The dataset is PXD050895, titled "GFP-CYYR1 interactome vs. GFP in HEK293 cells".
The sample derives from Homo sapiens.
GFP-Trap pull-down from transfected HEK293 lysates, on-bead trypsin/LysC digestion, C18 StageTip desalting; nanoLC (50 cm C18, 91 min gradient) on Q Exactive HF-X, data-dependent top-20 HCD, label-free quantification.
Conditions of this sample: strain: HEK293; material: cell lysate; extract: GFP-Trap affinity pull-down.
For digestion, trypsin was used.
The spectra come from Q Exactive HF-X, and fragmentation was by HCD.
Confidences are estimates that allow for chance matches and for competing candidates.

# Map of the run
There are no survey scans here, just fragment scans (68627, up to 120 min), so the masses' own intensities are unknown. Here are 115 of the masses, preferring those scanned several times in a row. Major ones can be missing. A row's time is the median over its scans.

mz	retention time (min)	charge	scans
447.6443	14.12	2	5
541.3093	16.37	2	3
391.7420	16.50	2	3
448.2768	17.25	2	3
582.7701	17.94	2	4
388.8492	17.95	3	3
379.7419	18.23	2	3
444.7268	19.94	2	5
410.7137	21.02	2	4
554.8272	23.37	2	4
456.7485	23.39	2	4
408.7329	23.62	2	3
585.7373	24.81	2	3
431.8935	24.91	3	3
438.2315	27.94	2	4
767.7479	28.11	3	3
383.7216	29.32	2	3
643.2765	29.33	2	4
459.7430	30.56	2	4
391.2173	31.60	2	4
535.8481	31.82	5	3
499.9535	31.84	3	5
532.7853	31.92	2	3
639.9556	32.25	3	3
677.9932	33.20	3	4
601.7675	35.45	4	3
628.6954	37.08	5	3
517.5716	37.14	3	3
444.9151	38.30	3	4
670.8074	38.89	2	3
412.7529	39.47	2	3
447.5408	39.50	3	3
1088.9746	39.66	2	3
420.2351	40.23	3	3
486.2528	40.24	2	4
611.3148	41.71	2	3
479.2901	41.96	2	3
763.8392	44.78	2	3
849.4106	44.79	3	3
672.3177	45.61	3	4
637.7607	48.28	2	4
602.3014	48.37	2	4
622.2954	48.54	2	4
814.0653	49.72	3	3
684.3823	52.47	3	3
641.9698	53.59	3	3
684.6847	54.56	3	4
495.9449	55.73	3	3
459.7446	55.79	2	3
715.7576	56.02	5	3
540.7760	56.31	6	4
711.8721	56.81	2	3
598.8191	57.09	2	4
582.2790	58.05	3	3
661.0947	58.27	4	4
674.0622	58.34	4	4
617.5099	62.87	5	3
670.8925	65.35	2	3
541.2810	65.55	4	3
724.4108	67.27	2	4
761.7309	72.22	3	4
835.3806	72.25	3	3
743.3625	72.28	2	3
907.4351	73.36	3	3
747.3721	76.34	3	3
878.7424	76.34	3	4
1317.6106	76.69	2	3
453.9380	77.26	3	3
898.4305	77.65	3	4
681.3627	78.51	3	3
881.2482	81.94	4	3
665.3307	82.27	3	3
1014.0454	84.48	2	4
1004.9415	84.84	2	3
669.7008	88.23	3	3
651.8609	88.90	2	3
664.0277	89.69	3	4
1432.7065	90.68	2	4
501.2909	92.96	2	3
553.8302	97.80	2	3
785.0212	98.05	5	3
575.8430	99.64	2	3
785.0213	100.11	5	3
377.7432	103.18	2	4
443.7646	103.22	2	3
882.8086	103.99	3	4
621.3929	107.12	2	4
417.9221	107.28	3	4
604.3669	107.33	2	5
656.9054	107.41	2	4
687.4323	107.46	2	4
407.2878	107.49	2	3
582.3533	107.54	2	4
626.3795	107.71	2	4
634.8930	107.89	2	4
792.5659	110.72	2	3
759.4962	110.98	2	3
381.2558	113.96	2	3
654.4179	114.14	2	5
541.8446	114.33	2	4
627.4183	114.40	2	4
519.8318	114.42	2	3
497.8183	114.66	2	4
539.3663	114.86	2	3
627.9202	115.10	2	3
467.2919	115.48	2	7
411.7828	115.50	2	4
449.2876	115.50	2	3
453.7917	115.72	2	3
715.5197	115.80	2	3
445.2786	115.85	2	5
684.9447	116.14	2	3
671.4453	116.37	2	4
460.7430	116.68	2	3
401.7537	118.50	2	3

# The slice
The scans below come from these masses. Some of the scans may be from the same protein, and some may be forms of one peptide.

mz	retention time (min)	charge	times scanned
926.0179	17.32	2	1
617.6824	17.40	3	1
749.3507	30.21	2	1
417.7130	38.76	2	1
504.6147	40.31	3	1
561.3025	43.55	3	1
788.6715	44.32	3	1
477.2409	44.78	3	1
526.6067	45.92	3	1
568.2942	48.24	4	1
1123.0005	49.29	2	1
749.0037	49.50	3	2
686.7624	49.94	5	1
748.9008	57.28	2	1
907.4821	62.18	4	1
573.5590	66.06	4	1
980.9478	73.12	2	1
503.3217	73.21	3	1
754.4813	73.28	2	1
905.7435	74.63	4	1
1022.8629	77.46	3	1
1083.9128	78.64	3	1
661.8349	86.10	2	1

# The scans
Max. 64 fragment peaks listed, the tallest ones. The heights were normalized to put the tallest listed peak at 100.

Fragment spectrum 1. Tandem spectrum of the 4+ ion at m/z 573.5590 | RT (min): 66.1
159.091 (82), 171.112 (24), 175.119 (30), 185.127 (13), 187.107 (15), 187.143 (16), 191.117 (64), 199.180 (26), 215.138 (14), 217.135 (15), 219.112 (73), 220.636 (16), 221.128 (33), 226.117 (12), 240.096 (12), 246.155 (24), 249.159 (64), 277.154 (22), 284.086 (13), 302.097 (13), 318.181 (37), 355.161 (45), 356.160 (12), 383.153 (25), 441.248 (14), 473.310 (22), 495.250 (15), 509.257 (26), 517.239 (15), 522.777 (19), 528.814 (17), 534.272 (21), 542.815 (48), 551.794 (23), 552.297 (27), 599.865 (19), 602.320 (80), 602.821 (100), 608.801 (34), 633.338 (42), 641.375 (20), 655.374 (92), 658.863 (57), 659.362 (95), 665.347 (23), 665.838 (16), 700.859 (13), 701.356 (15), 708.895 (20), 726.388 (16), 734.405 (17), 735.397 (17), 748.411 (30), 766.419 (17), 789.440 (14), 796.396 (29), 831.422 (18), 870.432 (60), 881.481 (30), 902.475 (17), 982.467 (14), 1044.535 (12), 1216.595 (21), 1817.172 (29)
Sequence: DVIRRPTFVPQWYVQQMK
How sure: probable, 90%
Labelled peaks:
534.27  y4
633.34  y5
796.40  y6
982.47  y7
542.82  b9++
655.37  b11++
748.41  b12++
517.24  y4-NH3
187.11  a2
159.09  Imm-W

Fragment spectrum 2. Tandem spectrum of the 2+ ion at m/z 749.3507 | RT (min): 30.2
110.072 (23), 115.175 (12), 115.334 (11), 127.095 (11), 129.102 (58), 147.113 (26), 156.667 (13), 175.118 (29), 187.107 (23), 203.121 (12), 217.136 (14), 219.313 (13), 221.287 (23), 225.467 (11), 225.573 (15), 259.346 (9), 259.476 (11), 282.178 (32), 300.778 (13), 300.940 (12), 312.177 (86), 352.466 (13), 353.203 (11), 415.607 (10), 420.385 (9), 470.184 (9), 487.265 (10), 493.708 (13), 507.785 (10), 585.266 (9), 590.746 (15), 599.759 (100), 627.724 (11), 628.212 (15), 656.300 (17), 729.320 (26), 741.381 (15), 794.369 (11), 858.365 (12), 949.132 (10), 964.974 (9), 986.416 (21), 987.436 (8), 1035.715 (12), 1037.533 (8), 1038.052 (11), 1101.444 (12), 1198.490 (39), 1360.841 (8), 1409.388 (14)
Sequence: VSLPDGAEGSGTDHR
How sure: secure, 99%
Labelled peaks:
175.12  y1
312.18  y2
585.27  y5
729.32  y7
858.37  y8
986.42  y10
493.71  y10++
1101.44  y11
1198.49  y12
599.76  y12++
656.30  y13++
187.11  b2
590.75  y12-H2O++
282.18  b3-H2O
470.18  PDGAE internal
110.07  Imm-H

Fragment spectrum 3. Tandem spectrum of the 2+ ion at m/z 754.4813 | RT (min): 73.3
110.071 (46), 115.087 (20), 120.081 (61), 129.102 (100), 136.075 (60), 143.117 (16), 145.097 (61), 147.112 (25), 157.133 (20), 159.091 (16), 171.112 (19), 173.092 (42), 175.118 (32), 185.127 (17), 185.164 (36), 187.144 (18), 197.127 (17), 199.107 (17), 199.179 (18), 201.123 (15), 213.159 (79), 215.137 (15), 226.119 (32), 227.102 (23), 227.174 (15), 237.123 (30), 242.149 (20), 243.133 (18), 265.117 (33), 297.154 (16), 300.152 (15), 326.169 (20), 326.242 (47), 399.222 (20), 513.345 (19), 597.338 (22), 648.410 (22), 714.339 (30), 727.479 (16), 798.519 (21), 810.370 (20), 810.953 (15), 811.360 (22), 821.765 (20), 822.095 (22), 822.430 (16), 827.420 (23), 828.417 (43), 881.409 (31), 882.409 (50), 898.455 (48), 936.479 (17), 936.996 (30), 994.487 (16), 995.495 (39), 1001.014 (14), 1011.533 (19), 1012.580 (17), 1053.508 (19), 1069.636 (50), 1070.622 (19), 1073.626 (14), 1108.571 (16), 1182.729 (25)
Sequence: VLLLGDVATLPLRK
How sure: secure, 99%
Labelled peaks:
147.11  y1
513.35  y4
727.48  y6
798.52  y7
1069.64  y10
1182.73  y11
648.41  y12++
213.16  b2
326.24  b3
129.10  y1-H2O
185.16  a2

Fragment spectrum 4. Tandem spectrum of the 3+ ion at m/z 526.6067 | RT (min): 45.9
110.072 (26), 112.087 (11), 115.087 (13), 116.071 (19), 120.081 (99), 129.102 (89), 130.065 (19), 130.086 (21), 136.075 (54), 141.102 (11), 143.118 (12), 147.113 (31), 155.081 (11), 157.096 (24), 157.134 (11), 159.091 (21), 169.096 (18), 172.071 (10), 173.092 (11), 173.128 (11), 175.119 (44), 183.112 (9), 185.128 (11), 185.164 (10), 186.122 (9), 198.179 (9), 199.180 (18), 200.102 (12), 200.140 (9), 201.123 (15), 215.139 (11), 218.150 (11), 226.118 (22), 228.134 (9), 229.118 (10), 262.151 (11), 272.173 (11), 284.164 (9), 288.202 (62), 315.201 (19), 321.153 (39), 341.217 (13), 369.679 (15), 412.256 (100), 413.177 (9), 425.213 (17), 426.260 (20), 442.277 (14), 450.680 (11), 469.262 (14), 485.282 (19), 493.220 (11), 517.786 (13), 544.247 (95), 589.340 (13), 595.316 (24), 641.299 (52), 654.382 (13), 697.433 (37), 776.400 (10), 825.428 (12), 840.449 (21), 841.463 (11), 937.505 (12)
Sequence: QRGSDPPWELPPAK
How sure: secure, 99%
Labelled peaks:
147.11  y1
218.15  y2
315.20  y3
412.26  y4
654.38  y6
937.51  y8
469.26  y8++
517.79  y9++
544.25  b5
641.30  b6
321.15  b6++
369.68  b7++
129.10  y1-H2O
130.09  y1-NH3
200.14  y2-H2O
201.12  y2-NH3
112.09  Imm-R-NH3
159.09  Imm-W

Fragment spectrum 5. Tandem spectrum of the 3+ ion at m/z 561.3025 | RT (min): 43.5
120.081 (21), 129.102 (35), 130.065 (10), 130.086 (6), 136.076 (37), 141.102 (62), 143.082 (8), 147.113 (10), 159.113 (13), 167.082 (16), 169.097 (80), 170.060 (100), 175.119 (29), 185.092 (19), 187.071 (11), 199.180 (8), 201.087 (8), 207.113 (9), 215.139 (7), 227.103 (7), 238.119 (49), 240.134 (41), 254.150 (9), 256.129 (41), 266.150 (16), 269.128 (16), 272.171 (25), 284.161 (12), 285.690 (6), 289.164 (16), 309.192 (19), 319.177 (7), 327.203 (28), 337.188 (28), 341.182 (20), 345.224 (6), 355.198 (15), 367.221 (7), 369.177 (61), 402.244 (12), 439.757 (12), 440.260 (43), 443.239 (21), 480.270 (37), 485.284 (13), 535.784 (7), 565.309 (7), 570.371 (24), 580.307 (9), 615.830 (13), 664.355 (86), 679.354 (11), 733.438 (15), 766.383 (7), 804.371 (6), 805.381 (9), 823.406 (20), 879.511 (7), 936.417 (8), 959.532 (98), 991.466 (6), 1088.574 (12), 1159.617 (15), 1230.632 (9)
Sequence: APSVPAAEPEYPKGIR
How sure: secure, 99%
Labelled peaks:
175.12  y1
345.22  y3
570.37  y5
285.69  y5++
733.44  y6
367.22  y6++
959.53  y8
480.27  y8++
1088.57  y9
1159.62  y10
580.31  y10++
615.83  y11++
664.36  y12++
169.10  b2
256.13  b3
355.20  b4
535.78  y9-H2O++
238.12  b3-H2O
337.19  b4-H2O
141.10  a2
327.20  a4
143.08  AA internal
167.08  PS-H2O internal
185.09  PS internal
201.09  AE internal
227.10  EP internal
240.13  PAA internal
266.15  PSV-H2O internal
284.16  PSV internal
369.18  PAAE internal
136.08  Imm-Y
Looks chimeric with: EGLGSNYLGGR (2+, m/z 561.78): b2 187.07, y3 289.16, y4 402.24, y5 565.31, y6 679.35, y7 766.38, y8 823.41

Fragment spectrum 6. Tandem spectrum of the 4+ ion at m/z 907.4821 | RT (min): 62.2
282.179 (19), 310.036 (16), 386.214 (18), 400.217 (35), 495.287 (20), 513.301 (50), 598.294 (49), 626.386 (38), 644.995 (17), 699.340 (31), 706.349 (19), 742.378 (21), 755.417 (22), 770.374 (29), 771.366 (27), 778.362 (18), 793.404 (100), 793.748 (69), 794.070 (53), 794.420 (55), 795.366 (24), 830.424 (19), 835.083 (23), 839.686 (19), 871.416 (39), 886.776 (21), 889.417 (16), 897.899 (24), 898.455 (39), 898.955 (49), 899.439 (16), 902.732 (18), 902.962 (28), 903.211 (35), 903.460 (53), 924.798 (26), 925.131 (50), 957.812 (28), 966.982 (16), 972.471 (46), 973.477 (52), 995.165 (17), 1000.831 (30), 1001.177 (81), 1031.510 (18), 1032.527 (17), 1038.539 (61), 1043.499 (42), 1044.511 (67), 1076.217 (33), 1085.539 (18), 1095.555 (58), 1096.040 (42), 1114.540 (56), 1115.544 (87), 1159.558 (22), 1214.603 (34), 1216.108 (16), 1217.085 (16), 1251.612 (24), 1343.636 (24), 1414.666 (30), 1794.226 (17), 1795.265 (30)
Sequence: VGDKLLEVNGVALQGAEHHEAVEALRGAGTAVQMR with an M+1 precursor
How sure: favoured, 75%
Close rivals: VGDKLLEVN(+0.98)GVALQGAEHHEAVEALRGAGTAVQMR - outside chance, 15%
A deamidated peptide is hard to tell from a heavier isotope of the unmodified one.
Labelled peaks (first sequence):
898.46  y17++
966.98  y18++
645.00  y18+++
1031.51  y19++
1095.56  y21++
1159.56  y22++
1216.11  y23++
1251.61  y24++
886.78  y26+++
924.80  y27+++
957.81  y28+++
1000.83  y29+++
1038.54  y30+++
1076.22  y31+++
400.22  b4
513.30  b5
626.39  b6
755.42  b7
495.29  b5-H2O
902.73  precursor-H2O++++
902.96  precursor-NH3++++
898.96  y17++ M+1
903.21  precursor-NH3++++ M+1
903.46  precursor-NH3++++ M+2
925.13  y27+++ M+1

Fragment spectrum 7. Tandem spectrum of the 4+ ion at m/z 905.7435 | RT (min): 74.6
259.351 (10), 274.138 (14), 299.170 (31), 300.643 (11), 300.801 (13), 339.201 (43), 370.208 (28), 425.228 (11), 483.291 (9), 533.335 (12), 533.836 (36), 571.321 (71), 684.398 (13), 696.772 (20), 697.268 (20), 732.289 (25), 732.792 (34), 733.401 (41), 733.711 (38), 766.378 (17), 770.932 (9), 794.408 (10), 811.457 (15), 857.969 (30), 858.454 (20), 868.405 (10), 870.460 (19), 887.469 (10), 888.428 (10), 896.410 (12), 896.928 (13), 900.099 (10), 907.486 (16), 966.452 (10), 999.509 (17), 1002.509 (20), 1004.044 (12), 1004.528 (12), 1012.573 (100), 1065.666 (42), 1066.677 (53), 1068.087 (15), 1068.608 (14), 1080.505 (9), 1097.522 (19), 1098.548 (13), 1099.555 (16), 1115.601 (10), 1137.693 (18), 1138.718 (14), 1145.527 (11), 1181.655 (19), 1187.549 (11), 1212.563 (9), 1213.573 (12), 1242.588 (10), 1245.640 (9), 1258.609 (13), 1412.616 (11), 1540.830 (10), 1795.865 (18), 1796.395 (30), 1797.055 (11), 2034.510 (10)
Sequence: NAIAITNISSSDAPLQPLVSSPSLQAAVDKNKLEK
How sure: probable, 90%
Labelled peaks:
770.93  y14++
857.97  y16++
1012.57  y19++
1181.66  y22++
299.17  b3
370.21  b4
483.29  b5
811.46  b8
1258.61  b13
1115.60  b33+++
1004.04  y19-NH3++
1068.09  y20-NH3++
274.14  VSS internal
339.20  PLQ internal

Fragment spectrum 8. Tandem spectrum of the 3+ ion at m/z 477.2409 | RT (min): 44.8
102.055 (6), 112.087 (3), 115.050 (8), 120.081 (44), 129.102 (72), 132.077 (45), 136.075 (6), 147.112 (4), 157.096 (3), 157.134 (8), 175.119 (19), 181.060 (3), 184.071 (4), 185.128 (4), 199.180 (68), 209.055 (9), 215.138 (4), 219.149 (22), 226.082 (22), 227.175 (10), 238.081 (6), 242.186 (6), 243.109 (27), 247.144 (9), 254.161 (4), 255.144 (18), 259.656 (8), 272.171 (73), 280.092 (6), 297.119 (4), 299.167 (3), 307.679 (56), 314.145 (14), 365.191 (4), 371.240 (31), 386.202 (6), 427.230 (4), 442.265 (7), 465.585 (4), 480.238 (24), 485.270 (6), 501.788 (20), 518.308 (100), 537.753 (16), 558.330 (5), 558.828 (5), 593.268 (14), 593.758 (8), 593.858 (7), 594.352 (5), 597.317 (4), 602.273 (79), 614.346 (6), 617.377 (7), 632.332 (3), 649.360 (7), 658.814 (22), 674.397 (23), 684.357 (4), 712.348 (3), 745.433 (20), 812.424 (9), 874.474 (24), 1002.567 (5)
Sequence: LIEDTEDWRPR
How sure: secure, 99%
Labelled peaks:
175.12  y1
272.17  y2
614.35  y4
307.68  y4++
365.19  y5++
480.24  y7++
537.75  y8++
602.27  y9++
658.81  y10++
227.18  b2
254.16  y2-H2O
255.14  y2-NH3
299.17  y4-NH3++
712.35  y5-NH3
593.27  y9-H2O++
593.76  y9-NH3++
199.18  a2
102.06  Imm-E
112.09  Imm-R-NH3
Looks chimeric with: NQALKEAGVFVPR (3+, m/z 476.94): b2 243.11, b3 314.15, y3 371.24, b4 427.23, y4 518.31, y5 617.38, y6 674.40, y7 745.43, b8 812.42, y8 874.47, y9 1002.57

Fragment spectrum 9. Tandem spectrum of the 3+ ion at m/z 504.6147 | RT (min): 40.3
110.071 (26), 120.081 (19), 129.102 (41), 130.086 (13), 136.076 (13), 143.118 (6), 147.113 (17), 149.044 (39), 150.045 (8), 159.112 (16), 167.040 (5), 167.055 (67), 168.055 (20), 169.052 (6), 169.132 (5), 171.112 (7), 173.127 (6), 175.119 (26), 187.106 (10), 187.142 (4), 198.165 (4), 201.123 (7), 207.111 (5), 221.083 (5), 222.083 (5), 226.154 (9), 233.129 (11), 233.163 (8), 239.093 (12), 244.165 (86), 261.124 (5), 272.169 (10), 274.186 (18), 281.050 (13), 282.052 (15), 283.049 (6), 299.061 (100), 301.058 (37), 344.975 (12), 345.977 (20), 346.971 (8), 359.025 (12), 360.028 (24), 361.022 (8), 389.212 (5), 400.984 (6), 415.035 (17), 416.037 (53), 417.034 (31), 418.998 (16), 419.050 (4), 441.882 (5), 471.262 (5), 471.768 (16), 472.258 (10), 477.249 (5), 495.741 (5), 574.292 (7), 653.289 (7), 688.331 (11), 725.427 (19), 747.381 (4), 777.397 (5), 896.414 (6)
Sequence: VGDRILAVNGQDVR
How sure: probable, 90%
Labelled peaks:
175.12  y1
274.19  y2
389.21  y3
574.29  y5
688.33  y6
725.43  b7
129.10  a2

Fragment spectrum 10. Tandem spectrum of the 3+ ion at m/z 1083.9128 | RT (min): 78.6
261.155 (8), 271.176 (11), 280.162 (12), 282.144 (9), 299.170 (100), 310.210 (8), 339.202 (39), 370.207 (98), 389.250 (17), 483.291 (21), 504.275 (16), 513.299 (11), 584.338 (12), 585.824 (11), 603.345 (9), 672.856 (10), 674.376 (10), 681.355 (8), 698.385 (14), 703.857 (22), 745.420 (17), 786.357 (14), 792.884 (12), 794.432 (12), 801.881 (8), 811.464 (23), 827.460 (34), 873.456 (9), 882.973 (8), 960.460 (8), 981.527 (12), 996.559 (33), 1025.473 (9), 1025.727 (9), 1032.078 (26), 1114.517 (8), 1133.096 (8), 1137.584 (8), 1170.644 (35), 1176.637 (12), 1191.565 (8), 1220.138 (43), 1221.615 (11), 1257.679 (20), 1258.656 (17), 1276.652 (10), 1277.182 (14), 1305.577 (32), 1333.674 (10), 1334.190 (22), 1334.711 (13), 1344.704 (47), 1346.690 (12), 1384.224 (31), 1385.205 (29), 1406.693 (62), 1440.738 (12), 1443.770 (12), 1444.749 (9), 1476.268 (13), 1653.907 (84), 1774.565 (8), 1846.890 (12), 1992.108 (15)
Against scan 7, this peptide measures about 370.23 Da lighter. Shared peaks include scan 7's b3, b4, b5 and b8. Shifted by that mass, divided by the ion's charge: scan 7's y14++ to 585.82 (y11++ here), y16++ to 672.86 (y13++ here), y19++ to 827.46 (y16++ here), y22++ to 996.56 (y19++ here).
Sequence: NAIAITNISSSDAPLQPLVSSPSLQAAVDKNK
How sure: secure, 99%
Labelled peaks:
261.16  y2
389.25  y3
504.28  y4
603.35  y5
674.38  y6
745.42  y7
1170.64  y11
585.82  y11++
1257.68  y12
1344.70  y13
672.86  y13++
1443.77  y14
1653.91  y16
827.46  y16++
1992.11  y19
996.56  y19++
1032.08  y20++
1133.10  y22++
1220.14  y24++
1384.22  y27++
1476.27  y29++
299.17  b3
370.21  b4
483.29  b5
584.34  b6
698.39  b7
811.46  b8
882.97  y17-NH3++
282.14  b3-NH3
681.36  b7-NH3
794.43  b8-NH3
271.18  a3
310.21  PLV internal
339.20  PLQ internal

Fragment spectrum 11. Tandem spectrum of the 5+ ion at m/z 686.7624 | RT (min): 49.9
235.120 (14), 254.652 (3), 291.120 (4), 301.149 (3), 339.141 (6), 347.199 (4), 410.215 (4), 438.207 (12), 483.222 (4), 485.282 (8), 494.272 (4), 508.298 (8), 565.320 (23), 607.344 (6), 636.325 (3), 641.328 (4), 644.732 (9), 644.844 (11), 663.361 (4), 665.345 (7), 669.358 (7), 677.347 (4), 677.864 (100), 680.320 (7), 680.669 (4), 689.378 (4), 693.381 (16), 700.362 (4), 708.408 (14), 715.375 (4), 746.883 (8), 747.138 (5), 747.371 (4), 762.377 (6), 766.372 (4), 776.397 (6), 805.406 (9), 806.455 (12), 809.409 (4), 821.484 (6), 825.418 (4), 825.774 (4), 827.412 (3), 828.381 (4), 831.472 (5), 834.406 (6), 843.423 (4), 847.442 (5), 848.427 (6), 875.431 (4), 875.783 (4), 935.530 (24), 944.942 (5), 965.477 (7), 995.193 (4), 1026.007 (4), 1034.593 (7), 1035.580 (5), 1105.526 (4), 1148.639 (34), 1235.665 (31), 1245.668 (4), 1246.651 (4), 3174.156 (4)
Sequence: VLPHPNRIQAGEIGEMKDGVPEGAQLQGPVHR
How sure: uncertain, 60%
Close rivals: other - uncertain, 40%
Labelled peaks:
508.30  y4
254.65  y4++
565.32  y5
693.38  y6
347.20  y6++
806.46  y7
644.84  y12++
995.19  y28+++
875.43  b25+++
636.33  y12-NH3++
965.48  y18-H2O++
641.33  b6-NH3

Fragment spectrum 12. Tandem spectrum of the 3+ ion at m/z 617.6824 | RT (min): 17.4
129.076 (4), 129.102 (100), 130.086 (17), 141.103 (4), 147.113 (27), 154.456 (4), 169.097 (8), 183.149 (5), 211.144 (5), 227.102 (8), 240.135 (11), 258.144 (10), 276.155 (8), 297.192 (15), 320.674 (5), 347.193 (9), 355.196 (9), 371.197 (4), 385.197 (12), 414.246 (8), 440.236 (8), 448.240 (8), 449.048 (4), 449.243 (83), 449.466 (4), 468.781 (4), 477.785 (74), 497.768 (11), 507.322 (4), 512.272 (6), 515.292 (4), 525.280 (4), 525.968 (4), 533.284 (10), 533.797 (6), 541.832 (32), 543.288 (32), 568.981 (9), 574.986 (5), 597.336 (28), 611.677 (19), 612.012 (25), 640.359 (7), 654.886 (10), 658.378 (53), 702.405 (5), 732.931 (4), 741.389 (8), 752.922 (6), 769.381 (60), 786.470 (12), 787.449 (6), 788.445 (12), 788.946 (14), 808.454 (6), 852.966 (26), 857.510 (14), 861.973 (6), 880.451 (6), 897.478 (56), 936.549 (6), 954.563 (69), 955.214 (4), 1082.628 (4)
Sequence: REKEPEKPAKPLTAEK
How sure: secure, 99%
Labelled peaks:
147.11  y1
276.16  y2
347.19  y3
448.24  y4
658.38  y6
786.47  y7
857.51  y8
954.56  y9
477.79  y9++
541.83  y10++
654.89  y12++
414.25  b3
543.29  b4
320.67  b5++
769.38  b6
385.20  b6++
897.48  b7
449.24  b7++
497.77  b8++
533.28  b9++
597.34  b10++
702.41  b12++
752.92  b13++
788.45  b14++
852.97  b15++
129.10  y1-H2O
130.09  y1-NH3
258.14  y2-H2O
936.55  y9-H2O
468.78  y9-H2O++
525.28  b4-H2O
880.45  b7-NH3
440.24  b7-H2O++
515.29  a4
741.39  a6
611.68  precursor-H2O+++
612.01  precursor-NH3+++
141.10  PA-CO internal
169.10  PA internal
183.15  PL-CO internal
211.14  PL internal
227.10  EP internal
297.19  KPA internal
355.20  KEP internal
512.27  PLTAE internal
788.95  b14++ M+1

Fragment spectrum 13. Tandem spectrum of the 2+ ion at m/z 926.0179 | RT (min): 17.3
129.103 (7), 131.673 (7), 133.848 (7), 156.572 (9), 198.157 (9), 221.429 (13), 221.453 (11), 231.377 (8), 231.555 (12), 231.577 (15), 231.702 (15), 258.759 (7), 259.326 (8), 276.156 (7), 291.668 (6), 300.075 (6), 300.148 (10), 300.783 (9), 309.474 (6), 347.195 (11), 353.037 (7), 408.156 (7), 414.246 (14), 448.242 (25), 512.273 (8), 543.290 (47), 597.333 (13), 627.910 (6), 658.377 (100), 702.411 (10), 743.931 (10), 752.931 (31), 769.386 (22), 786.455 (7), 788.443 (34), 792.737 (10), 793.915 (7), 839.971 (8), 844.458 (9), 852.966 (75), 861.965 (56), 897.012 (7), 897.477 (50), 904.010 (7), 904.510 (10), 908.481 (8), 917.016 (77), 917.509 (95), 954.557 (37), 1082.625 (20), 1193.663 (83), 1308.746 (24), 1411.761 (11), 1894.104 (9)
Same neutral mass as scan 12, in a different charge state and at about the same time. The peaks in common include scan 12's b13++, b14++, b15++, y2, y3, y4, y6 and y9.
Sequence: REKEPEKPAKPLTAEK
How sure: secure, 99%
Labelled peaks:
276.16  y2
347.20  y3
448.24  y4
658.38  y6
954.56  y9
1308.75  y12
414.25  b3
543.29  b4
769.39  b6
897.48  b7
1193.66  b10
597.33  b10++
702.41  b12++
752.93  b13++
788.44  b14++
852.97  b15++
129.10  y1-H2O
743.93  b13-H2O++
844.46  b15-NH3++
917.02  precursor-H2O++
917.51  precursor-NH3++
512.27  PLTAE internal

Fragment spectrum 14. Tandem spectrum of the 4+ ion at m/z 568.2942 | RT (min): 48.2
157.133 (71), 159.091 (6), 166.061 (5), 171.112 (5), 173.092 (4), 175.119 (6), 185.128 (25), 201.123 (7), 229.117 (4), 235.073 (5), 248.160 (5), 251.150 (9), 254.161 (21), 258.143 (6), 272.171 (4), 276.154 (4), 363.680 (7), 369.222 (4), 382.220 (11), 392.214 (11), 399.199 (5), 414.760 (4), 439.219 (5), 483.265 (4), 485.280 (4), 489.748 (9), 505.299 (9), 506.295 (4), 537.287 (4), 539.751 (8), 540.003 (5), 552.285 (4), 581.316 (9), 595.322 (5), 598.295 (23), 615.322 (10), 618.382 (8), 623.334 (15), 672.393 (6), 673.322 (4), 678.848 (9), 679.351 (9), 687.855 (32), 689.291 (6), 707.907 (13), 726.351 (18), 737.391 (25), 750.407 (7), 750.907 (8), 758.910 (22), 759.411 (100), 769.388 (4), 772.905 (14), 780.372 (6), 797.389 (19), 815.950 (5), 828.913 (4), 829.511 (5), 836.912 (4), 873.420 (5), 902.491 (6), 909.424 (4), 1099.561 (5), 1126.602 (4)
Sequence: RPQTDQAVEFFIRDKYEK
How sure: secure, 99%
Labelled peaks:
276.15  y2
439.22  y3
623.33  y9++
687.86  y10++
737.39  y11++
772.91  y12++
254.16  b2
382.22  b3
483.27  b4
598.30  b5
726.35  b6
363.68  b6++
797.39  b7
399.20  b7++
258.14  y2-H2O
678.85  y10-H2O++
679.35  y10-H2O++ M+1
Looks chimeric with: ALCATRQEPLLIGSTK (3+, m/z 567.65): b2 185.13, y2 248.16, y4 392.21, y5 505.30, y6 618.38, b8 873.42

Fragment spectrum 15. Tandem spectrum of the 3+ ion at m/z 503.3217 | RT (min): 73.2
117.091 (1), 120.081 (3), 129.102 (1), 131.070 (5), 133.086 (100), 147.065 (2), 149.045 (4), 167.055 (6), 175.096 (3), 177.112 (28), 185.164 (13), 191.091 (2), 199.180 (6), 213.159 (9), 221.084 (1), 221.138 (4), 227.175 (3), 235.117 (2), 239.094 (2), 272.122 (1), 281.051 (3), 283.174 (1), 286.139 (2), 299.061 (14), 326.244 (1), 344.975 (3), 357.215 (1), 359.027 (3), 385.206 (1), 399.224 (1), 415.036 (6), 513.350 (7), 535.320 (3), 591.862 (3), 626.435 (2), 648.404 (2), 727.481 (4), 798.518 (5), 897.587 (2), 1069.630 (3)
The same neutral mass as scan 3, in a different charge state and at about the same time. The peaks in common include scan 3's b2, b3, y4, y6, y7, y10 and y12++.
Sequence: VLLLGDVATLPLRK
How sure: secure, 99%
Labelled peaks:
513.35  y4
626.44  y5
727.48  y6
798.52  y7
897.59  y8
1069.63  y10
535.32  y10++
591.86  y11++
648.40  y12++
213.16  b2
326.24  b3
129.10  y1-H2O
185.16  a2
272.12  GDV internal
286.14  LGD internal
385.21  LGDV internal
399.22  LLGD internal

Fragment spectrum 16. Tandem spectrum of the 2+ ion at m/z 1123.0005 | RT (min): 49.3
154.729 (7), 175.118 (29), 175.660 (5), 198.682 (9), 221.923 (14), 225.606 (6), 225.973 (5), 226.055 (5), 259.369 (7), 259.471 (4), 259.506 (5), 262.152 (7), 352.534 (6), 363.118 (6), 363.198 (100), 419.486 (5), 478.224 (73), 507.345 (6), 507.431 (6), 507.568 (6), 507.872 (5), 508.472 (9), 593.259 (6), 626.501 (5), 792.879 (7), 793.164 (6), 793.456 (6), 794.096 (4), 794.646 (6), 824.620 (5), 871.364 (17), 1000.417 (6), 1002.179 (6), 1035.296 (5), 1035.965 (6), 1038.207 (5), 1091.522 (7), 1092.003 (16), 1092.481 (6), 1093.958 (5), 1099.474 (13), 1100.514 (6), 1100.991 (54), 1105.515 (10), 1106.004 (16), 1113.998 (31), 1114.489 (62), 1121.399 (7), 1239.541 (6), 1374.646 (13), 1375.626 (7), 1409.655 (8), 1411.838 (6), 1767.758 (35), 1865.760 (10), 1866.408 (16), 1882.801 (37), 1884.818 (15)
Sequence: TGSQGQCTQVRVEFMDDTSR
How sure: probable, 90%
Labelled peaks:
175.12  y1
262.15  y2
363.20  y3
478.22  y4
593.26  y5
871.36  y7
1000.42  y8
1099.47  y9
1374.65  b13
1767.76  b16
1882.80  b17
1035.97  b19++
1865.76  b17-NH3
1114.00  precursor-H2O++
1114.49  precursor-NH3++

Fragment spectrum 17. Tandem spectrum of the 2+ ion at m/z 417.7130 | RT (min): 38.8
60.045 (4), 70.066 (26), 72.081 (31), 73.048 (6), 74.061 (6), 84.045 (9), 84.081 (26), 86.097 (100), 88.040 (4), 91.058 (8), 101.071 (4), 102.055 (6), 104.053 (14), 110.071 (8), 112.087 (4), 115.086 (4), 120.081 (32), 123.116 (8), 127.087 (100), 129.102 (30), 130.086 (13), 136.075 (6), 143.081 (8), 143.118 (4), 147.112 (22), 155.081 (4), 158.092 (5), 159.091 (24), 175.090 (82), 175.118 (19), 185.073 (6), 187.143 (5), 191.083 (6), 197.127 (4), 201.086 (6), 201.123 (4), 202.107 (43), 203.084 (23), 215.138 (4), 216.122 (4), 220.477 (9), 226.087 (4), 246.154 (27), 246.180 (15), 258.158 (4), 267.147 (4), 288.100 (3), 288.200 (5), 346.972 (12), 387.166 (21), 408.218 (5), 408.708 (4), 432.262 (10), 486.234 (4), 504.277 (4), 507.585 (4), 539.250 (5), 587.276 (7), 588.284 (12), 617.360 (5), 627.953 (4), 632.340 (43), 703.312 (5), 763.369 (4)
Sequence: AMAEWVK
How sure: secure, 98%
Labelled peaks:
147.11  y1
246.18  y2
432.26  y3
632.34  y5
763.37  y6
203.08  b2
129.10  y1-H2O
130.09  y1-NH3
185.07  b2-H2O
175.09  a2
408.71  precursor-H2O++
387.17  AEW internal
486.23  AEWV internal
72.08  Imm-V
84.05  Imm-E-H2O
84.08  Imm-K-NH3
102.06  Imm-E
104.05  Imm-M
159.09  Imm-W

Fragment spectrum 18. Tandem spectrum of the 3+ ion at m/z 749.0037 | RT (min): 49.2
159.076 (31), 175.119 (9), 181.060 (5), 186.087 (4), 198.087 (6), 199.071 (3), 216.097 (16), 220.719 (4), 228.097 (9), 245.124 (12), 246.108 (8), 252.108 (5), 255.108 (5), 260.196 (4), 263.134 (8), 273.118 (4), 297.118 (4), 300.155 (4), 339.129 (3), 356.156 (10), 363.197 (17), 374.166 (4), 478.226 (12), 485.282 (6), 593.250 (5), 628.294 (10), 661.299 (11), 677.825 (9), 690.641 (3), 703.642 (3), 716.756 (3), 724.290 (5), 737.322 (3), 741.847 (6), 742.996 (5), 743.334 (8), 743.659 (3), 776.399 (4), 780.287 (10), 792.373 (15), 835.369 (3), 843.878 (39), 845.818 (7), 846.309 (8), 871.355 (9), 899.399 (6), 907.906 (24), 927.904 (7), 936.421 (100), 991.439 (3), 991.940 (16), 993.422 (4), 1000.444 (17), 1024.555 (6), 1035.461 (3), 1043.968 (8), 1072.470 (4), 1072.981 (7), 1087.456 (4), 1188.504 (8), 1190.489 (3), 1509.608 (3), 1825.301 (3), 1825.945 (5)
Same neutral mass as scan 16, in a different charge state and at about the same time. Shared peaks include scan 16's y1, y3, y4, y5 and y7.
Sequence: TGSQGQCTQVRVEFMDDTSR
How sure: secure, 99%
Labelled peaks:
175.12  y1
363.20  y3
478.23  y4
593.25  y5
724.29  y6
871.36  y7
628.29  y10++
677.83  y11++
741.85  y12++
792.37  y13++
843.88  y14++
907.91  y15++
936.42  y16++
1000.44  y17++
1043.97  y18++
1072.47  y19++
159.08  b2
246.11  b3
374.17  b4
245.12  y2-NH3
835.37  y14-NH3++
899.40  y15-NH3++
927.90  y16-NH3++
991.44  y17-H2O++
991.94  y17-NH3++
1035.46  y18-NH3++
228.10  b3-H2O
356.16  b4-H2O
743.00  precursor-H2O+++
743.33  precursor-NH3+++
186.09  QG internal
198.09  SQ-H2O internal
216.10  SQ internal
255.11  GSQ-H2O internal
273.12  GSQ internal
485.28  TQVR internal
1072.98  y19++ M+1

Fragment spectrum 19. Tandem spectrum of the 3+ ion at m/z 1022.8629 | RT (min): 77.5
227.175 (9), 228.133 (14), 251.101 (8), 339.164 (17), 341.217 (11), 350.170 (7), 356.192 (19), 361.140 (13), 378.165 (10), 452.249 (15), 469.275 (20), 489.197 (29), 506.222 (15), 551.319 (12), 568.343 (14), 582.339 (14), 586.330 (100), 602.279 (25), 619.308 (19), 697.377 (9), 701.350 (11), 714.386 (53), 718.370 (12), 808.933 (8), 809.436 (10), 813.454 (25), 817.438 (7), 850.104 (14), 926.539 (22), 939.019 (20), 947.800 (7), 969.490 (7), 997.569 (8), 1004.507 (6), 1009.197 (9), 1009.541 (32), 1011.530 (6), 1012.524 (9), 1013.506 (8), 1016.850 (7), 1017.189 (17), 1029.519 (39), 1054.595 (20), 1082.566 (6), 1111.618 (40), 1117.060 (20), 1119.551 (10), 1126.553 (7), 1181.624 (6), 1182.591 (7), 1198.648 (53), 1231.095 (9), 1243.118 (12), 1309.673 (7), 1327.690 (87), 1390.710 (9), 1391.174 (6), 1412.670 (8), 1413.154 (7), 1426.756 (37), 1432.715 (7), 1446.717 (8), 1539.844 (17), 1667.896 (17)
Sequence: LLYEANLPENFRRPQTDQAVEFFIR
How sure: probable, 90%
Labelled peaks:
582.34  y4
356.19  y5++
1009.54  y8
1012.52  y16++
227.18  b2
817.44  b7
808.93  b13++
1029.52  b17++
1243.12  b21++
1446.72  b24++
1432.72  y12-H2O
1117.06  y18-NH3++
1016.85  precursor-H2O+++
1017.19  precursor-NH3+++
809.44  b13++ M+1

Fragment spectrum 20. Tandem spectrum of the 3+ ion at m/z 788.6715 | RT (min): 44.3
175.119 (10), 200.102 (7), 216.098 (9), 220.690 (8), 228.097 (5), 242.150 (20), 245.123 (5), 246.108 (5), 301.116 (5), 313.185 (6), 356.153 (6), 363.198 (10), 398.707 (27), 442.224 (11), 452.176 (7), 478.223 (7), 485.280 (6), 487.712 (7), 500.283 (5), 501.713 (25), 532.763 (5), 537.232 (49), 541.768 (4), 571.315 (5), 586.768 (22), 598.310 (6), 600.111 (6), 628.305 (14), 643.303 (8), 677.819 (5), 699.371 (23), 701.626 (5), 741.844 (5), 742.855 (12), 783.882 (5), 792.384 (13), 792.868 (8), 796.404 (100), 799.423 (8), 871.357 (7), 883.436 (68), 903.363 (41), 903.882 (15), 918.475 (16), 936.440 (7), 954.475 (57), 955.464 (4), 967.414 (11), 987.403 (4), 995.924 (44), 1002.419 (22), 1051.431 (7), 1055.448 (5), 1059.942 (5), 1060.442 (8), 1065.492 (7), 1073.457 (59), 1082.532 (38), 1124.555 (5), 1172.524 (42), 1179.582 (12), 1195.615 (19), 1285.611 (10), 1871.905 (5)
Sequence: TGSQGQC(+119.00)TQVRVEFMDDTSR
How sure: uncertain, 40%
Close rivals: other - uncertain, 60%
Labelled peaks:
175.12  y1
363.20  y3
478.22  y4
871.36  y7
677.82  y11++
741.84  y12++
792.38  y13++
967.41  y15++
995.92  y16++
1059.94  y17++
246.11  b3
245.12  y2-NH3
987.40  y16-NH3++
1051.43  y17-NH3++
228.10  b3-H2O
356.15  b4-H2O
1060.44  y17++ M+1

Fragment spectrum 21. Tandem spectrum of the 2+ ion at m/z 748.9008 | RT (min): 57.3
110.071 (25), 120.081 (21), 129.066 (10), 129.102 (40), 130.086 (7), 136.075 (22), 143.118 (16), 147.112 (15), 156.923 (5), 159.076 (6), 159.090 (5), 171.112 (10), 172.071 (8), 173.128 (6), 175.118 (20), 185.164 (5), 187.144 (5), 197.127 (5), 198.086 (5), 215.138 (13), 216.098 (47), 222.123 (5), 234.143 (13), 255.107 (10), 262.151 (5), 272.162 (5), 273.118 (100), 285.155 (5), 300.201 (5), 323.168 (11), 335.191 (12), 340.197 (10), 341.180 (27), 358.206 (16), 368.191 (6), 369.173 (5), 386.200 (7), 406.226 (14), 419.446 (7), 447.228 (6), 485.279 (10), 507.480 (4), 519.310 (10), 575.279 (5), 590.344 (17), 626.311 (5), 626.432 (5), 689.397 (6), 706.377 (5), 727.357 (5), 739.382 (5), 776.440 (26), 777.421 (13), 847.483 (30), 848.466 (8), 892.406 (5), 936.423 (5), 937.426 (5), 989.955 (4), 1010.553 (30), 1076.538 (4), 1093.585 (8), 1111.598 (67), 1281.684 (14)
Sequence: TNGITYASVALATSK
How sure: secure, 99%
Labelled peaks:
147.11  y1
234.14  y2
335.19  y3
406.23  y4
519.31  y5
590.34  y6
776.44  y8
847.48  y9
1010.55  y10
1111.60  y11
1281.68  y13
216.10  b2
273.12  b3
386.20  b4
129.10  y1-H2O
130.09  y1-NH3
1093.59  y11-H2O
198.09  b2-H2O
255.11  b3-H2O
368.19  b4-H2O
369.17  b4-NH3
358.21  a4
143.12  GI-CO internal
159.08  AS internal
171.11  GI internal
172.07  NG internal
187.14  IT-CO internal
197.13  IT-H2O internal
215.14  IT internal
285.16  NGI internal
136.08  Imm-Y

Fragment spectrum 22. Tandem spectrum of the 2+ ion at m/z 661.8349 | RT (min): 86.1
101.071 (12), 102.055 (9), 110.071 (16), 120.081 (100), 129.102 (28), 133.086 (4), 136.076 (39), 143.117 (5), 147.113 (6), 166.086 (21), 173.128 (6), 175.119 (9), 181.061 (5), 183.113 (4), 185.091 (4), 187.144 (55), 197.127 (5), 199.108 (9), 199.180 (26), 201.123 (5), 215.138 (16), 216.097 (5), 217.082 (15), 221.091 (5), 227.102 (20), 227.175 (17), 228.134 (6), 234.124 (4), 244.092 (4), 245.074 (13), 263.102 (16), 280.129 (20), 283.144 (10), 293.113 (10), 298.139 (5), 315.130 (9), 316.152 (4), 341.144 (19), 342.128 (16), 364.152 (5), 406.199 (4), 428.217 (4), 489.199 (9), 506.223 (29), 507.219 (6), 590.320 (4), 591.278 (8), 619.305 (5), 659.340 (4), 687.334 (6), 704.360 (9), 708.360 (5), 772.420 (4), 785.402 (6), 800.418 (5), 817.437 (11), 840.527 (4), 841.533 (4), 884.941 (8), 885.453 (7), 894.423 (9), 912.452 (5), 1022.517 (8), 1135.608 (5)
Sequence: LLYEANLPENF
How sure: secure, 99%
Labelled peaks:
166.09  y1
280.13  y2
506.22  y4
619.31  y5
227.18  b2
590.32  b5
704.36  b6
817.44  b7
263.10  y2-NH3
489.20  y4-NH3
687.33  b6-NH3
800.42  b7-NH3
199.18  a2
199.11  PE-CO internal
216.10  EN-CO internal
227.10  PE internal
228.13  NL internal
244.09  EN internal
293.11  YE internal
315.13  EAN internal
341.14  PEN internal
364.15  YEA internal
406.20  LYE internal
428.22  EANL internal
102.06  Imm-E
120.08  Imm-F
136.08  Imm-Y

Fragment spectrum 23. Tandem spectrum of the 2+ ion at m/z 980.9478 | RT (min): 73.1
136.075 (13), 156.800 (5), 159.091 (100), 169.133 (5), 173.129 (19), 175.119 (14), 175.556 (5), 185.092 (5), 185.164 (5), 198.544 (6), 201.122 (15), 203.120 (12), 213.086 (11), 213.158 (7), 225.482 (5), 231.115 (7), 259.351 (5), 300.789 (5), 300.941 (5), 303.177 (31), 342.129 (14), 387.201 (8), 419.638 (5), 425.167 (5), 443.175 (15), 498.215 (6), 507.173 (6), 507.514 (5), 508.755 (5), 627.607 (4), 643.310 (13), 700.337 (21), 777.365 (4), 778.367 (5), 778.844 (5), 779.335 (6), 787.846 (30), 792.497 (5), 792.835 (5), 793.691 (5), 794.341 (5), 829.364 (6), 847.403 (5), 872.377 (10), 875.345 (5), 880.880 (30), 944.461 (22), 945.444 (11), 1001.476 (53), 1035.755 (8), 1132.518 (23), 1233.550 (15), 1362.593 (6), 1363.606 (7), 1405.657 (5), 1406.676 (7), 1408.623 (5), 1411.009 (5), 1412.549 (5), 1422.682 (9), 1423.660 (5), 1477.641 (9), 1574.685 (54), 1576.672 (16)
Sequence: TVWPDETMGPFGPQDQR
How sure: secure, 99%
Labelled peaks:
175.12  y1
303.18  y2
643.31  y5
700.34  y6
847.40  y7
944.46  y8
1001.48  y9
1132.52  y10
1233.55  y11
1362.59  y12
1477.64  y13
1574.69  y14
787.85  y14++
880.88  y15++
201.12  b2
387.20  b3
829.36  b7
778.84  y14-H2O++
779.34  y14-NH3++
872.38  y15-NH3++
173.13  a2
185.09  PD-CO internal
213.09  PD internal
342.13  PDE internal
443.18  PDET internal
159.09  Imm-W
1363.61  y12 M+1

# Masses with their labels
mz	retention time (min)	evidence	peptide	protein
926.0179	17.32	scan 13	REKEPEKPAKPLTAEK	SMAP1
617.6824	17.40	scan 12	REKEPEKPAKPLTAEK	SMAP1
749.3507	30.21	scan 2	VSLPDGAEGSGTDHR	ATP7B
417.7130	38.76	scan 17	AMAEWVK	SDE2
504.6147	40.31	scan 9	VGDRILAVNGQDVR	SCRIB
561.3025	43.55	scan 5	APSVPAAEPEYPKGIR	AK2
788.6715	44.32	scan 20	TGSQGQC(+119.00)TQVRVEFMDDTSR (only a guess)	RPS28, if the peptide is right
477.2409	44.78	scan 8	LIEDTEDWRPR	PDLIM5
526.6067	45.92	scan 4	QRGSDPPWELPPAK	ALKBH4
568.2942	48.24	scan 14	RPQTDQAVEFFIRDKYEK	SMAP1
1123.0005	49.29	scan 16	TGSQGQCTQVRVEFMDDTSR	RPS28
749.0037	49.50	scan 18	TGSQGQCTQVRVEFMDDTSR	RPS28
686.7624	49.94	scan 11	VLPHPNRIQAGEIGEMKDGVPEGAQLQGPVHR (uncertain)	YBX3, if the peptide is right
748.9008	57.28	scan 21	TNGITYASVALATSK	ATP7B
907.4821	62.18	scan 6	VGDKLLEVNGVALQGAEHHEAVEALRGAGTAVQMR with an M+1 precursor (uncertain)	SCRIB
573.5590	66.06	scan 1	DVIRRPTFVPQWYVQQMK	ZC3HAV1
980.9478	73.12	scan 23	TVWPDETMGPFGPQDQR	MMADHC
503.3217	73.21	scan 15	VLLLGDVATLPLRK	ATP7B
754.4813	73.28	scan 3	VLLLGDVATLPLRK	ATP7B
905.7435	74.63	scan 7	NAIAITNISSSDAPLQPLVSSPSLQAAVDKNKLEK	SMAP1
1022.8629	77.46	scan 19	LLYEANLPENFRRPQTDQAVEFFIR	SMAP1
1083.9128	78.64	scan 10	NAIAITNISSSDAPLQPLVSSPSLQAAVDKNK	SMAP1
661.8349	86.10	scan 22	LLYEANLPENF	SMAP1

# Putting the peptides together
- Scans 2, 3, 15 and 21: 3 peptides of Copper-transporting ATPase 2 (ATP7B, P35670). These scans cover residues 325-339, 589-603 and 1042-1055 of its 1465 residues.
- Scans 6 and 9: 2 peptides of Protein scribble homolog (SCRIB, Q14160). These scans cover residues 776-810 and 1054-1067 of its 1655 residues.
- Scans 7, 10, 12, 13, 14, 19 and 22: 6 peptides of Stromal membrane-associated protein 1 (SMAP1, Q8IYB5). These scans cover residues 96-125, 132-166 and 177-192 of its 467 residues.